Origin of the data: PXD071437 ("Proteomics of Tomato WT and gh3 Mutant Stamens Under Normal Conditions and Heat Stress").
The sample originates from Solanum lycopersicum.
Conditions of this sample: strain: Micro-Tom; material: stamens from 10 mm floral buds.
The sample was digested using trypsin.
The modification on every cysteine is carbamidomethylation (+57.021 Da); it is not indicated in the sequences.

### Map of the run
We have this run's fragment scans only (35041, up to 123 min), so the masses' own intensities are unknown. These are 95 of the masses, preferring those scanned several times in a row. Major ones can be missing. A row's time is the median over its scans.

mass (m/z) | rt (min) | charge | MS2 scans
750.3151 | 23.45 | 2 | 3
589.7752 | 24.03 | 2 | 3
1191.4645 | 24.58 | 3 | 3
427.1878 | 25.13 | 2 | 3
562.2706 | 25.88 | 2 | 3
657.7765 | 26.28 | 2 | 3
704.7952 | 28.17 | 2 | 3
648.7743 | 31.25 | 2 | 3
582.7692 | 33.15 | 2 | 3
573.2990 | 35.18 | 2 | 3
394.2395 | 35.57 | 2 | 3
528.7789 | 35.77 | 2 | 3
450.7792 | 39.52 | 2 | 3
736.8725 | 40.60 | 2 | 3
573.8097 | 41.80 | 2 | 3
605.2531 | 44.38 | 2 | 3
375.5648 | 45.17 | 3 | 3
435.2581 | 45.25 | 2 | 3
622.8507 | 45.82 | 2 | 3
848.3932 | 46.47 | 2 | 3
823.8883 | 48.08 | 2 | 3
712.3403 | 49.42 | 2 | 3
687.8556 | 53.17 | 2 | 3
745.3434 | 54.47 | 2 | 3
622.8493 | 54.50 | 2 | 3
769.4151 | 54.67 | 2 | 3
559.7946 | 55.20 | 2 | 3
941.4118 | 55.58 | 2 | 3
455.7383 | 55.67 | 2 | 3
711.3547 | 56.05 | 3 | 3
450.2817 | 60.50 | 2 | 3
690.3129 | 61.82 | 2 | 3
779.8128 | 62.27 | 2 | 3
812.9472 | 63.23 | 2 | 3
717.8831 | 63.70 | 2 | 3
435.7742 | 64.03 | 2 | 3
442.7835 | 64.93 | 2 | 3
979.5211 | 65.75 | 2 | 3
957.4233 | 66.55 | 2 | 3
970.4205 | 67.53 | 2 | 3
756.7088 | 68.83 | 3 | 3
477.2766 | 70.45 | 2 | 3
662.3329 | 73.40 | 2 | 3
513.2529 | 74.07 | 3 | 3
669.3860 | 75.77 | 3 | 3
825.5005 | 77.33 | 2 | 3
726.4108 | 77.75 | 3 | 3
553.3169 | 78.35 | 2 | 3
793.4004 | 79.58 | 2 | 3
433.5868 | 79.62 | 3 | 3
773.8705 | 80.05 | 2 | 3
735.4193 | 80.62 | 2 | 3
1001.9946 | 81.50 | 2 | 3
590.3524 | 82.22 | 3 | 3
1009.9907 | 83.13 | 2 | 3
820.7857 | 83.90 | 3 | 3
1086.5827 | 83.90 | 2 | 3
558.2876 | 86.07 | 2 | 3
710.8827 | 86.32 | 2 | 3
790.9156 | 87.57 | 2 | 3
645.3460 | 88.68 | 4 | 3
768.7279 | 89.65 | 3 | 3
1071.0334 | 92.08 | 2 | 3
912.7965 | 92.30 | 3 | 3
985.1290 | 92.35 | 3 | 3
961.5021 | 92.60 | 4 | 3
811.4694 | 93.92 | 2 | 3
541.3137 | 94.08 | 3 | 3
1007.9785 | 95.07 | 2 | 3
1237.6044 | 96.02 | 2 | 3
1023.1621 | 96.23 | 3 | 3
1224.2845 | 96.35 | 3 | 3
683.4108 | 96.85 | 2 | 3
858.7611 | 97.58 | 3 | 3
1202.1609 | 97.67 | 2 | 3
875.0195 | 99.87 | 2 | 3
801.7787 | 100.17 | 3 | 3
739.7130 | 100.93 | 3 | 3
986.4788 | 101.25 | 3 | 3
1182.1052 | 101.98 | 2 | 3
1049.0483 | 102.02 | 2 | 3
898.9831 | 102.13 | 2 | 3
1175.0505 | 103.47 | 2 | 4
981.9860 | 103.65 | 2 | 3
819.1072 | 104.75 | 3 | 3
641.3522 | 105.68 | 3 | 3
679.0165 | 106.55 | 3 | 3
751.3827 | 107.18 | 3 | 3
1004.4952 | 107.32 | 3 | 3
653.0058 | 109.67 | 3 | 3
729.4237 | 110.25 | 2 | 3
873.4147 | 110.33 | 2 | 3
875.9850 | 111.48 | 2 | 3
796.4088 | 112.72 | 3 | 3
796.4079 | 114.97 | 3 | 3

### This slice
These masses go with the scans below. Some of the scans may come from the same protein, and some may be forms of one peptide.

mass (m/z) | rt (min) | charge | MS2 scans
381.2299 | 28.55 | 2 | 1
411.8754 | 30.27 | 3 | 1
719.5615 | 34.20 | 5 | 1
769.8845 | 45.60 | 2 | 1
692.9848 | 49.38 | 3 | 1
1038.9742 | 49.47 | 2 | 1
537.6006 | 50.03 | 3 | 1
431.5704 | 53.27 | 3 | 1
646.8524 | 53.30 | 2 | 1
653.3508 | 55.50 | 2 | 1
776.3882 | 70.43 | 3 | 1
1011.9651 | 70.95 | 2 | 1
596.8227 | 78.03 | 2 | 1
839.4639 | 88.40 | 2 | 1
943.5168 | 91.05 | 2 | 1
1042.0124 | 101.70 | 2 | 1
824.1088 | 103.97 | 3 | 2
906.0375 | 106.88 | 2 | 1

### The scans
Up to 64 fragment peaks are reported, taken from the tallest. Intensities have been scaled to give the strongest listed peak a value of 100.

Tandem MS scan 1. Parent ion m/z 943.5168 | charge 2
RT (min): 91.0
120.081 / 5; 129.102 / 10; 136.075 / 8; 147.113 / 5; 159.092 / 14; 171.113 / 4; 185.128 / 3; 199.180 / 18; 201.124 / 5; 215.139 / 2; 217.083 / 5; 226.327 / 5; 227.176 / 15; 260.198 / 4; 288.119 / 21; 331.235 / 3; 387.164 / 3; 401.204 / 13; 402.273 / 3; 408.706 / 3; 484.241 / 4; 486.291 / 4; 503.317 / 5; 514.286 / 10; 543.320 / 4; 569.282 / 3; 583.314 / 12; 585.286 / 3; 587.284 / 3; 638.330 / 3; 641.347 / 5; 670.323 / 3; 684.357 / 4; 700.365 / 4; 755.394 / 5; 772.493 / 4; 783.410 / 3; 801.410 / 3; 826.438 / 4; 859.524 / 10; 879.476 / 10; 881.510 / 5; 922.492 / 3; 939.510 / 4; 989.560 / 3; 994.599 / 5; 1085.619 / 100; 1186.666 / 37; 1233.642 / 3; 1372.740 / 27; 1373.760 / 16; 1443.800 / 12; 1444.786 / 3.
Matched peaks: 129.102 (y1-H2O), 147.113 (y1), 159.092 (W immonium), 185.128 (internal AL), 199.180 (a2), 201.124 (internal LS), 217.083 (internal SE), 227.176 (b2), 260.198 (y2), 288.119 (internal SEA), 331.235 (y3), 387.164 (internal EAW), 401.204 (internal LSEA), 402.273 (y4), 484.241 (internal PESGL), 486.291 (y5-NH3), 503.317 (y5), 514.286 (b5), 543.320 (y11++), 700.365 (b6), 772.493 (y8), 783.410 (b7-H2O), 801.410 (b7), 859.524 (y9), 1085.619 (y11), 1186.666 (y12), 1372.740 (y13), 1443.800 (y14)
Sequence: LLSEAWTPESGLVTAALK, 0.99
Probably co-isolated: GLIKPGESVLIEPTSGNTGVGLAFMAAAK [z=3] - 171.113 (b2), 638.330 (y6), 879.476 (y9), 881.510 (b9), 994.599 (b10)

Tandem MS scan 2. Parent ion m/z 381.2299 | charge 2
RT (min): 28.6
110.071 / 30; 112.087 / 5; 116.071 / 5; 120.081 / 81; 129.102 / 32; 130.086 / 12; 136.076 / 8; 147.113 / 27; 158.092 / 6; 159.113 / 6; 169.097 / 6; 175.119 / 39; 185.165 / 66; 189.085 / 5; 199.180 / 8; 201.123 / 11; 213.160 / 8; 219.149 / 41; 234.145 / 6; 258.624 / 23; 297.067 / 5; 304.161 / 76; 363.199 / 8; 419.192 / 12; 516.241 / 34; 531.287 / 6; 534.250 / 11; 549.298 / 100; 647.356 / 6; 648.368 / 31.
Matched peaks: 112.087 (R-NH3 immonium), 158.092 (y1-NH3), 175.119 (y1), 185.165 (a2), 213.160 (b2), 363.199 (y3), 531.287 (y5-H2O), 549.298 (y5), 648.368 (y6)
Sequence: IVSVTSR, 0.70; or something unlisted, 0.30

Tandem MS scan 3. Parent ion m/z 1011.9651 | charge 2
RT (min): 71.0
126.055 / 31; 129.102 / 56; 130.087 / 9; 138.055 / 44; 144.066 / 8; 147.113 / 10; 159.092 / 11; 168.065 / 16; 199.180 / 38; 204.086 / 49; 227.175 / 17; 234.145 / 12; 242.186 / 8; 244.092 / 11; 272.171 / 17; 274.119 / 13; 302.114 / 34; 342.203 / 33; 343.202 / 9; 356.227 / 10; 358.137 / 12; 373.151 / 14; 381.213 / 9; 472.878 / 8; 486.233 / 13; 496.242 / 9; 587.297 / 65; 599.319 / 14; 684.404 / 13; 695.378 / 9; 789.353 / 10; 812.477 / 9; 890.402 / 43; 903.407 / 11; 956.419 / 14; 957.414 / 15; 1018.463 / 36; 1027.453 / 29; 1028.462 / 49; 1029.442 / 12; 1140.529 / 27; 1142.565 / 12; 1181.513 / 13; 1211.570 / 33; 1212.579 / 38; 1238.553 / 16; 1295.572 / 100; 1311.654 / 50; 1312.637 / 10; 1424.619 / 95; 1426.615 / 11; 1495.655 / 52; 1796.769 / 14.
Matched peaks: 159.092 (W immonium), 199.180 (a2), 227.175 (b2), 244.092 (internal EGG), 272.171 (y2), 274.119 (internal DW-CO), 302.114 (internal DW), 342.203 (b3), 373.151 (internal DWA), 486.233 (internal IDWA), 587.297 (y5), 599.319 (b5), 789.353 (y7), 890.402 (y8), 1018.463 (y9), 1181.513 (y10), 1238.553 (y11), 1295.572 (y12), 1424.619 (y13), 1495.655 (y14), 1796.769 (y16)
Sequence: LIDWAEGGYQTSDSPMPR, 0.99
Probably co-isolated: IKNENIVAIASGANMDFSK [z=2] - 147.113 (y1), 234.145 (y2), 242.186 (b2), 356.227 (b3), 381.213 (y3), 496.242 (y4), 956.419 (y9), 1027.453 (y10), 1140.529 (y11), 1211.570 (y12)

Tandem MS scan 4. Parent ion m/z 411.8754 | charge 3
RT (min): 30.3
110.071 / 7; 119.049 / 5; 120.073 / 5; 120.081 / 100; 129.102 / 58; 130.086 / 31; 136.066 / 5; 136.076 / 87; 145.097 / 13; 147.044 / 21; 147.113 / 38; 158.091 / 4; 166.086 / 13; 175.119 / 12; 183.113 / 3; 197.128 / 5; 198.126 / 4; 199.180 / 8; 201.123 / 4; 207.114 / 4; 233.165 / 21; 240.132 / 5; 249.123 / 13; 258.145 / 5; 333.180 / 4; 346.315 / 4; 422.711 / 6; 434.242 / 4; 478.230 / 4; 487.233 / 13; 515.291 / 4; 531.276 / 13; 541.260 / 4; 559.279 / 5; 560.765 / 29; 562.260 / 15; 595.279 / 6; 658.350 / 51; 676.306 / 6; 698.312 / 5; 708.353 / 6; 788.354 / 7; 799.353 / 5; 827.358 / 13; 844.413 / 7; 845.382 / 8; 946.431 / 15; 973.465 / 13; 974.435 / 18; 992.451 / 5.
Matched peaks: 120.081 (F immonium), 129.102 (y1-H2O), 130.086 (y1-NH3), 147.113 (y1), 233.165 (a2), 258.145 (y2-H2O), 333.180 (y3), 422.711 (y7++), 478.230 (y8-H2O++), 487.233 (y8++), 541.260 (y5-H2O), 559.279 (y5), 560.765 (y9++), 562.260 (internal FEER), 844.413 (y7), 973.465 (y8)
Sequence: IFEERPEGEK, 0.99

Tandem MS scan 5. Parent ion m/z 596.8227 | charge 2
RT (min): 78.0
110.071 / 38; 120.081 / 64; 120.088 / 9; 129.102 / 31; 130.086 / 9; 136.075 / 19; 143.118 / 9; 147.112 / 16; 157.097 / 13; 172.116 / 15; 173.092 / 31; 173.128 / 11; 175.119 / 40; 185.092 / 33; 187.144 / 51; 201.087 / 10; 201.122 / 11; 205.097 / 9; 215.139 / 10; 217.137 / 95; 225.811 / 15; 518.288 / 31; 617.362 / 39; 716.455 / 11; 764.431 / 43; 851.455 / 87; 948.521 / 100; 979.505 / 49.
Matched peaks: 120.081 (F immonium), 157.097 (internal PS-CO), 173.128 (internal VT-CO), 175.119 (y1), 185.092 (internal PS), 201.122 (internal VT), 217.137 (a2), 518.288 (y4), 617.362 (y5), 764.431 (y6), 851.455 (y7), 948.521 (y8)
Sequence: MIPSFVTEIR, 0.98

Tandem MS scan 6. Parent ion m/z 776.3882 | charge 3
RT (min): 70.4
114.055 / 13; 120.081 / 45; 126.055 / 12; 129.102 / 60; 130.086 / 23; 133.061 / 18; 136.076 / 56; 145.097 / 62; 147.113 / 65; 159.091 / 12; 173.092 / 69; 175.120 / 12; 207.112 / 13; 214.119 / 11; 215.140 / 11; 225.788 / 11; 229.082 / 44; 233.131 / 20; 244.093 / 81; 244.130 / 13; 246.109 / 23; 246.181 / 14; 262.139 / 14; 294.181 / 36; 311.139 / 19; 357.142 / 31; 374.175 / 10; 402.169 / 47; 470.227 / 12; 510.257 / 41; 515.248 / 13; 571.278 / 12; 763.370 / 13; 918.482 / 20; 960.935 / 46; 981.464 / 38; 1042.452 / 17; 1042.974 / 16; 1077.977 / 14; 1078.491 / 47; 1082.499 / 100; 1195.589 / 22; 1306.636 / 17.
Matched peaks: no ion series assigned
Sequence: unknown

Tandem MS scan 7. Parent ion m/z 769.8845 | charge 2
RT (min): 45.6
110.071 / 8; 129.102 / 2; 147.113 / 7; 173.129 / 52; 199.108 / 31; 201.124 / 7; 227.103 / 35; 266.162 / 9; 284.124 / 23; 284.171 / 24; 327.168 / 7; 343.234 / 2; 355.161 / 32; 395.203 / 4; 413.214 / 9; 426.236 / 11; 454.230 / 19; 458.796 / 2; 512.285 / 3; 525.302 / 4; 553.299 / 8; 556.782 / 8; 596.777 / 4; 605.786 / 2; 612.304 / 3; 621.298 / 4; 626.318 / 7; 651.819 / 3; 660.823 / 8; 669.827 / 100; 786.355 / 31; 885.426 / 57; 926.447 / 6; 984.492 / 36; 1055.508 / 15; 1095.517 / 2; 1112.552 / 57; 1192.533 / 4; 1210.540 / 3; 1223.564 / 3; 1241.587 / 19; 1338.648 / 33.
Matched peaks: 110.071 (H immonium), 129.102 (y1-H2O), 147.113 (y1), 173.129 (a2), 199.108 (internal PE-CO), 201.124 (b2), 227.103 (internal PE), 266.162 (y2-H2O), 284.124 (internal PEG), 284.171 (y2), 355.161 (internal PEGA), 395.203 (y3-H2O), 413.214 (y3), 454.230 (internal PEGAV), 512.285 (y4), 553.299 (internal PEGAVV), 556.782 (y10++), 621.298 (y11++), 626.318 (y5), 660.823 (y12-H2O++), 669.827 (y12++), 786.355 (y6), 885.426 (y7), 984.492 (y8), 1095.517 (y10-NH3), 1112.552 (y10), 1241.587 (y11), 1338.648 (y12)
Sequence: SIPEGAVVCNVEHK, 0.99

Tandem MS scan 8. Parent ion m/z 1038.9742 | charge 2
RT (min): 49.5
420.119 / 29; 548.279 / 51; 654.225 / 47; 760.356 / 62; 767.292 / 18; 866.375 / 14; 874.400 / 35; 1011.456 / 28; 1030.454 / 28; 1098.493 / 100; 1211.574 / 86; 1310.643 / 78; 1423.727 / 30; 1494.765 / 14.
Matched peaks: 420.119 (b4), 548.279 (y5), 654.225 (b6), 760.356 (y7), 866.375 (b8), 874.400 (y8), 1011.456 (y9), 1030.454 (precursor-NH3++), 1098.493 (y10), 1211.574 (y11), 1310.643 (y12), 1423.727 (y13), 1494.765 (y14)
Sequence: CSGDYAIVISHNPDNGTTR, 0.99

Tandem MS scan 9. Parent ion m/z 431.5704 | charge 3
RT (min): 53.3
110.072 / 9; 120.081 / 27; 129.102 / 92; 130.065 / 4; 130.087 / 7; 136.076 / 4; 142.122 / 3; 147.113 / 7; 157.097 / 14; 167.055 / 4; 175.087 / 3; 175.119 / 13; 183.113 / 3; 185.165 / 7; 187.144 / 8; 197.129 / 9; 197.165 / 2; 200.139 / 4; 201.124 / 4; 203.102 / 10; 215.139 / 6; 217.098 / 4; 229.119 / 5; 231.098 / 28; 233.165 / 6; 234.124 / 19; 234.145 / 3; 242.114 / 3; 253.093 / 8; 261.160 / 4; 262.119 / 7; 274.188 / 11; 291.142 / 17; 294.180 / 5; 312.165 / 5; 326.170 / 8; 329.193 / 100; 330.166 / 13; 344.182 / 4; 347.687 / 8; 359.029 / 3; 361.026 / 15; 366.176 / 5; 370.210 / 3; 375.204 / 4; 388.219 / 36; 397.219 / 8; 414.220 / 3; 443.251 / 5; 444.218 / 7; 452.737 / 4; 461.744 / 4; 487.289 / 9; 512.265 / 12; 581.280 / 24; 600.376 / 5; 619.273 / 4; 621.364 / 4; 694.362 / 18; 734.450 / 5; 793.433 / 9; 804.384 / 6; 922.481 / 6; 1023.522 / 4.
Matched peaks: 110.072 (H immonium), 129.102 (a2), 157.097 (b2), 175.119 (y1), 187.144 (internal IT-CO), 197.129 (internal IT-H2O), 201.124 (internal EV-CO), 203.102 (internal TE-CO), 215.139 (internal IT), 229.119 (internal EV), 231.098 (internal TE), 253.093 (internal HD), 291.142 (y5++), 312.165 (y3-NH3), 326.170 (internal ITE-H2O), 329.193 (y3), 330.166 (internal TEV), 344.182 (internal ITE), 347.687 (y6++), 366.176 (internal IHD), 397.219 (y7++), 443.251 (internal VITE), 444.218 (y4), 452.737 (y8-H2O++), 461.744 (y8++), 512.265 (y9++), 581.280 (y5), 694.362 (y6), 793.433 (y7), 922.481 (y8), 1023.522 (y9)
Sequence: GVITEVIHDPGR, 0.99

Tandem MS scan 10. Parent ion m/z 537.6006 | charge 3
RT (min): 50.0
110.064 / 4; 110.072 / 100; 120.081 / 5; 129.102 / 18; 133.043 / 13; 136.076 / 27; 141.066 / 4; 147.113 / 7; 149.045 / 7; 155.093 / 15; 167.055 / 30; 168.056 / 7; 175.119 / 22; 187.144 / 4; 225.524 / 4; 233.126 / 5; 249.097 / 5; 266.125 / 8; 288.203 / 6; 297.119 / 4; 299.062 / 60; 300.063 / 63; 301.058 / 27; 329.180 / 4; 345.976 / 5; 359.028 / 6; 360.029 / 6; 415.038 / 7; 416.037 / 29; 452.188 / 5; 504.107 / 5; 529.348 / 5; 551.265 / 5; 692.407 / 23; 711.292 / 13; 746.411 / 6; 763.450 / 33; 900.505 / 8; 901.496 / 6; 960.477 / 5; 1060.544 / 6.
Matched peaks: 110.072 (H immonium), 133.043 (C(cam) immonium), 136.076 (Y immonium), 175.119 (y1), 249.097 (b2-NH3), 266.125 (b2), 288.203 (y2), 452.188 (b4), 529.348 (y4), 551.265 (b5), 692.407 (y5), 711.292 (b6), 746.411 (y6-NH3), 763.450 (y6), 900.505 (y7), 1060.544 (y8)
Sequence: HQADVCHAYQLLR, 0.99

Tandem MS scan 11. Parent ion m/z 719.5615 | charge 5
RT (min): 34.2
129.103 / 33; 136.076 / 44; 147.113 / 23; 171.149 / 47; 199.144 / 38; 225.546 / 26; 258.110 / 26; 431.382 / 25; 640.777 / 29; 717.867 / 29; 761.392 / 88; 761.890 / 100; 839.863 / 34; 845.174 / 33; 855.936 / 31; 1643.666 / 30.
Matched peaks: no ion series assigned
Sequence: unknown

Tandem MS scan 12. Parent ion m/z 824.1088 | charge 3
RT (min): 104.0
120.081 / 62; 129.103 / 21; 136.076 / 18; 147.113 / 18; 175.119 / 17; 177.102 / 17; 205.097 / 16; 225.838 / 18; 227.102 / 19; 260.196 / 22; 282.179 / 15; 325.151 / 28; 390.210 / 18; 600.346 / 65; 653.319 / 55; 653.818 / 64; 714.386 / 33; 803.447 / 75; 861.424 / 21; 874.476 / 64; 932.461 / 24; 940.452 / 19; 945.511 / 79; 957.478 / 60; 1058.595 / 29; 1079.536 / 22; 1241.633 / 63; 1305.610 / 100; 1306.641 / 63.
Matched peaks: 129.103 (y1-H2O), 147.113 (y1), 260.196 (y2), 803.447 (y7), 874.476 (y8), 940.452 (b8-NH3), 945.511 (y9), 957.478 (b8), 1058.595 (y10)
Sequence: VICIDNEIPSSAIIAAGSNWVLK, 0.90

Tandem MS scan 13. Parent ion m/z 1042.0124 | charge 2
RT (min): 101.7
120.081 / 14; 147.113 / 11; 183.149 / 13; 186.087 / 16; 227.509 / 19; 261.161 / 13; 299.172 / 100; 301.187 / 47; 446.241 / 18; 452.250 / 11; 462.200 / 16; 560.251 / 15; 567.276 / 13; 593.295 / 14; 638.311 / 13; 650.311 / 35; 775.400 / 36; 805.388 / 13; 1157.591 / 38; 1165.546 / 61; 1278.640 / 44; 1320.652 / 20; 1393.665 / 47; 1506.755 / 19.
Matched peaks: 120.081 (F immonium), 147.113 (y1), 186.087 (b2), 261.161 (internal LF), 299.172 (b3), 446.241 (b4), 452.250 (y4), 560.251 (b5-NH3), 567.276 (y5), 638.311 (y6), 805.388 (b7), 1165.546 (y11), 1278.640 (y12), 1393.665 (y13), 1506.755 (y14)
Sequence: NALFMIDIGQNDLADSFAK, 0.99

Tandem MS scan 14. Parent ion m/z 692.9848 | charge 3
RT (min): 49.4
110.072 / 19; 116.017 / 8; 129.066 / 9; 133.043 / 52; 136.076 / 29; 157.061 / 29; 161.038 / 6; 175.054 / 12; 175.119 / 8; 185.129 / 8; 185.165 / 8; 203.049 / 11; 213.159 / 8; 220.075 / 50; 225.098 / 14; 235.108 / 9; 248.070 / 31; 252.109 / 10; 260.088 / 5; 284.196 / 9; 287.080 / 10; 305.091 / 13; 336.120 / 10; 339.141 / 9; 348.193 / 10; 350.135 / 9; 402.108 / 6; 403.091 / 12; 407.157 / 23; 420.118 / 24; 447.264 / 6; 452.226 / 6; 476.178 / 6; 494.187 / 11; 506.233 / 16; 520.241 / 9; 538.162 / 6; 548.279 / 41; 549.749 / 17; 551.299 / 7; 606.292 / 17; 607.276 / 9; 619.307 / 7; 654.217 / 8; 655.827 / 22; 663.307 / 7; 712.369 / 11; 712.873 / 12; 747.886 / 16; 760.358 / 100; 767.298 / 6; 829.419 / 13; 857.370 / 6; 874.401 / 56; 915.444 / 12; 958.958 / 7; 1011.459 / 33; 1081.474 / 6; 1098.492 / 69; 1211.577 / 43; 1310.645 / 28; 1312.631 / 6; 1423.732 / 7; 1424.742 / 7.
The same neutral mass as scan 8, at another charge and at about the same time. Recurring here: scan 8's y5, y7, y8, y9, y10, y11, y12 and y13.
Matched peaks: 110.072 (H immonium), 133.043 (a1), 136.076 (Y immonium), 175.119 (y1), 185.129 (internal AI), 185.165 (internal IV-CO), 213.159 (internal IV), 220.075 (a2), 225.098 (internal SH), 235.108 (internal YA), 248.070 (b2), 252.109 (internal HN), 260.088 (internal SGD), 284.196 (internal AIV), 287.080 (b3-H2O), 305.091 (b3), 336.120 (internal GDY), 339.141 (internal SHN), 348.193 (internal YAI), 350.135 (internal DYA), 402.108 (b4-H2O), 407.157 (internal GDYA), 420.118 (b4), 452.226 (internal ISHN), 506.233 (y9++), 548.279 (y5), 549.749 (y10++), 606.292 (y11++), 654.217 (b6), 655.827 (y12++), 663.307 (y6), 712.369 (y13++), 712.873 (y13++ isotope), 747.886 (y14++), 760.358 (y7), 767.298 (b7), 829.419 (y15++), 857.370 (y8-NH3), 874.401 (y8), 915.444 (y17++), 958.958 (y18++), 1011.459 (y9), 1081.474 (y10-NH3), 1098.492 (y10), 1211.577 (y11), 1310.645 (y12), 1423.732 (y13), 1424.742 (y13 isotope)
Sequence: CSGDYAIVISHNPDNGTTR, 0.99

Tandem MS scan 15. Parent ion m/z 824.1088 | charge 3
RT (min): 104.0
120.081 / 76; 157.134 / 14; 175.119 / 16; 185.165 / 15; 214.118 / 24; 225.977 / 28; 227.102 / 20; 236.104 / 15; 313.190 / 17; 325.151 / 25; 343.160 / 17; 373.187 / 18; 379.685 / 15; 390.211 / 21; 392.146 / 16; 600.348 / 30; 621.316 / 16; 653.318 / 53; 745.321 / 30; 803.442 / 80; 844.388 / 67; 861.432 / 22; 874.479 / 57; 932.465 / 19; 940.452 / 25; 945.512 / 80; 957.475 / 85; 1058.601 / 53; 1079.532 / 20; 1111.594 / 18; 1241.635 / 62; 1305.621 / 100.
The same precursor as scan 12 and at about the same time. The peaks in common include that scan's b8, y7, y8, y9 and y10.
Matched peaks: 185.165 (a2), 313.190 (internal IAAG), 343.160 (internal IDN), 373.187 (b3), 803.442 (y7), 844.388 (b7), 874.479 (y8), 940.452 (b8-NH3), 945.512 (y9), 957.475 (b8), 1058.601 (y10)
Sequence: VICIDNEIPSSAIIAAGSNWVLK, 0.90

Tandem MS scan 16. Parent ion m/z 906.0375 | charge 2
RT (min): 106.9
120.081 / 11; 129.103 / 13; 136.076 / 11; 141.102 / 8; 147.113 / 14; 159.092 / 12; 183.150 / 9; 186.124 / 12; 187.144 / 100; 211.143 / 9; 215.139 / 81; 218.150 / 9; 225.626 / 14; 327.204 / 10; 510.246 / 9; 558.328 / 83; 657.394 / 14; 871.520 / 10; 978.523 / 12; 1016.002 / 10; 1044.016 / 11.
Matched peaks: 129.103 (y1-H2O), 147.113 (y1), 186.124 (a2), 327.204 (b3), 558.328 (y6), 657.394 (y7), 871.520 (y9)
Sequence: NVLATASAVLTIVPGLGSK, 0.90

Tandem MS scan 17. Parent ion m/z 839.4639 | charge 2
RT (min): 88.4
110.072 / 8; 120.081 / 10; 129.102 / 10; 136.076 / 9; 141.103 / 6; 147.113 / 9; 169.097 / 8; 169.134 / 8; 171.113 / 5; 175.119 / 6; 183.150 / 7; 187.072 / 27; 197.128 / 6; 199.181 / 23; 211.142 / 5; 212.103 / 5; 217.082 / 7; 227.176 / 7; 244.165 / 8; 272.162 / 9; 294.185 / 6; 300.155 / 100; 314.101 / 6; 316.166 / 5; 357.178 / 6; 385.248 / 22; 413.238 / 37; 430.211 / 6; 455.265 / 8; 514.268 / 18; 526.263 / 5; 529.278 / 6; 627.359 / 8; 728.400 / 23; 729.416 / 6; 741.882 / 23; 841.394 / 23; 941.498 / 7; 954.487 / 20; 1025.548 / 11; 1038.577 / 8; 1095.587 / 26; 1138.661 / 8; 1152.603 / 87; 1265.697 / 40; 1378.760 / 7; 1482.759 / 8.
Matched peaks: 120.081 (F immonium), 129.102 (y1-H2O), 136.076 (Y immonium), 147.113 (y1), 171.113 (internal IG), 187.072 (b2), 199.181 (internal II-CO), 212.103 (internal PN), 227.176 (internal II), 272.162 (a3), 294.185 (y2), 300.155 (b3), 385.248 (a4), 413.238 (b4), 514.268 (y4), 627.359 (y5), 728.400 (y6), 941.498 (y8), 1038.577 (y9), 1095.587 (y10), 1152.603 (y11), 1265.697 (y12), 1378.760 (y13)
Sequence: GEIIIGGPNVTLGYFK, 0.99

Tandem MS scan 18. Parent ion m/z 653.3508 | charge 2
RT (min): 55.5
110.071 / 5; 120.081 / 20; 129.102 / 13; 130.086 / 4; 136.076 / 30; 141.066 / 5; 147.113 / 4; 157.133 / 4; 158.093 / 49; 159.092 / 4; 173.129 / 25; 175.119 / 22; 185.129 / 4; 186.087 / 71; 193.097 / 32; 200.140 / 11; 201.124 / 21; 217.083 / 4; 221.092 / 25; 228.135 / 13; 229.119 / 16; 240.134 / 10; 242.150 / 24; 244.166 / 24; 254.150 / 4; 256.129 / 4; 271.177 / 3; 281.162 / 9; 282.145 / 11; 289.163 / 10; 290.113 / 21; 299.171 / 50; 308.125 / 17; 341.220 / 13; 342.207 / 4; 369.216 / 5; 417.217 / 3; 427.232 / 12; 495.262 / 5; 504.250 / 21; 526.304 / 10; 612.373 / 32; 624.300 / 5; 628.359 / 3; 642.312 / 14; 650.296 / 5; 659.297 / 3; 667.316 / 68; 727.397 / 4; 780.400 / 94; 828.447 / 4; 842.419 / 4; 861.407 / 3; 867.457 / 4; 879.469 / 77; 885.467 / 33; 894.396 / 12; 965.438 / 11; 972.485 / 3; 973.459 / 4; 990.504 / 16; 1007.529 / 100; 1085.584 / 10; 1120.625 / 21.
Matched peaks: 136.076 (Y immonium), 157.133 (internal AI-CO), 158.093 (a2), 175.119 (y1), 185.129 (internal AI), 186.087 (b2), 200.140 (internal QV-CO), 228.135 (internal QV), 242.150 (internal IQ), 271.177 (a3), 281.162 (b3-H2O), 282.145 (b3-NH3), 289.163 (y3), 299.171 (b3), 341.220 (internal IQV), 417.217 (y4), 427.232 (b4), 495.262 (y9-H2O++), 504.250 (y5), 526.304 (b5), 650.296 (y6-NH3), 667.316 (y6), 780.400 (y7), 879.469 (y8), 990.504 (y9-NH3), 1007.529 (y9)
Sequence: NAIQVIYSQGGR, 0.99

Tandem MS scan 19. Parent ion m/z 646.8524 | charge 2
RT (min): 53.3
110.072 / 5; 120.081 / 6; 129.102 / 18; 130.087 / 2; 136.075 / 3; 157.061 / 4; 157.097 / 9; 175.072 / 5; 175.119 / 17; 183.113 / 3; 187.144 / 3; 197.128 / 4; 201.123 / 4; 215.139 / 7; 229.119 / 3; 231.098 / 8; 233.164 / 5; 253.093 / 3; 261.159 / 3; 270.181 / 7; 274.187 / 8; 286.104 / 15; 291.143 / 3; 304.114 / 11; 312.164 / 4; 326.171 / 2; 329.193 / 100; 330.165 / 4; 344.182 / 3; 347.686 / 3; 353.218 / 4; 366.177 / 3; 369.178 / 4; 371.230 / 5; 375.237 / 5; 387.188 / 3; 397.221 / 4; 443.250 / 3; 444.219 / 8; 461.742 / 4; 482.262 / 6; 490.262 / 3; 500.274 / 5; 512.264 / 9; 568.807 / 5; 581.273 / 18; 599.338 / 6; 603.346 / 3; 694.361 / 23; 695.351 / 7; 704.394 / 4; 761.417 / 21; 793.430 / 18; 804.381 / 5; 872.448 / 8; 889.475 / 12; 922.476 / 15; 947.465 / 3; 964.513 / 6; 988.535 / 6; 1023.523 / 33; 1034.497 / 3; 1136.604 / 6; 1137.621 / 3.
The same neutral mass as scan 9, in a different charge state and at about the same time. Shared peaks include scan 9's y6, y6++, y7, y7++, y8, y8++, y9 and y9++.
Matched peaks: 110.072 (H immonium), 129.102 (a2), 157.097 (b2), 175.119 (y1), 187.144 (internal IT-CO), 197.128 (internal IT-H2O), 201.123 (internal EV-CO), 215.139 (internal IT), 229.119 (internal EV), 231.098 (internal TE), 253.093 (internal HD), 270.181 (b3), 312.164 (y3-NH3), 326.171 (internal ITE-H2O), 329.193 (y3), 330.165 (internal TEV), 344.182 (internal ITE), 347.686 (y6++), 353.218 (b4-H2O), 366.177 (internal IHD), 371.230 (b4), 397.221 (y7++), 443.250 (internal VITE), 444.219 (y4), 461.742 (y8++), 482.262 (b5-H2O), 500.274 (b5), 512.264 (y9++), 568.807 (y10++), 581.273 (y5), 599.338 (b6), 694.361 (y6), 793.430 (y7), 922.476 (y8), 964.513 (b9), 1023.523 (y9), 1136.604 (y10)
Sequence: GVITEVIHDPGR, 0.99

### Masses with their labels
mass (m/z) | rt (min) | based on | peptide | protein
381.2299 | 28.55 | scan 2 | IVSVTSR (uncertain) | Uncharacterized protein (A0A3Q7FVE1), if the peptide is right
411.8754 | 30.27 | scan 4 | IFEERPEGEK | Uncharacterized protein (A0A3Q7FVE1)
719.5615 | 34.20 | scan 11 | no label | -
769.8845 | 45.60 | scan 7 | SIPEGAVVCNVEHK | RPL8
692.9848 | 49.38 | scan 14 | CSGDYAIVISHNPDNGTTR | RPL8
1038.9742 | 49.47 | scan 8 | CSGDYAIVISHNPDNGTTR | RPL8
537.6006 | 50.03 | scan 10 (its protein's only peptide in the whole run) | HQADVCHAYQLLR | VPE5 (rests on one peptide)
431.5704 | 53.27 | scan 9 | GVITEVIHDPGR | RPL8
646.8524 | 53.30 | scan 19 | GVITEVIHDPGR | RPL8
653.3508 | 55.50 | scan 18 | NAIQVIYSQGGR | Uncharacterized protein (A0A3Q7ENX2)
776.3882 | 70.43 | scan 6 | no label | -
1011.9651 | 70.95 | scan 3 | LIDWAEGGYQTSDSPMPR | AMP-dependent synthetase/ligase domain-containing protein (A0A3Q7ITB3)
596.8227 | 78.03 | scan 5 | MIPSFVTEIR | Uncharacterized protein (A0A3Q7ENX2)
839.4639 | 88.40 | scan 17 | GEIIIGGPNVTLGYFK | AMP-dependent synthetase/ligase domain-containing protein (A0A3Q7ITB3)
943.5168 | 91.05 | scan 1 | LLSEAWTPESGLVTAALK | AMP-dependent synthetase/ligase domain-containing protein (A0A3Q7ITB3)
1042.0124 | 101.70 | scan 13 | NALFMIDIGQNDLADSFAK | Uncharacterized protein (A0A3Q7ENX2)
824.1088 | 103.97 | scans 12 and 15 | VICIDNEIPSSAIIAAGSNWVLK | AMP-dependent synthetase/ligase domain-containing protein (A0A3Q7ITB3)
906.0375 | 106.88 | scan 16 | NVLATASAVLTIVPGLGSK | AMP-dependent synthetase/ligase domain-containing protein (A0A3Q7ITB3)

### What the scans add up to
- Scans 1, 3, 12, 15, 16 and 17: 5 peptides of AMP-dependent synthetase/ligase domain-containing protein (LOC101244443, A0A3Q7ITB3). These scans cover residues 205-227, 273-291, 484-517 and 659-676 of its 696 residues.
- Scans 5, 13 and 18: 3 peptides of Uncharacterized protein (LOC101257899, A0A3Q7ENX2). These scans cover residues 164-182 and 192-213 of its 371 residues.
- Scans 7, 8, 9, 14 and 19: 3 peptides of Large ribosomal subunit protein uL2 (RPL8, P29766). These scans cover residues 43-54, 106-119 and 129-147 of its 260 residues.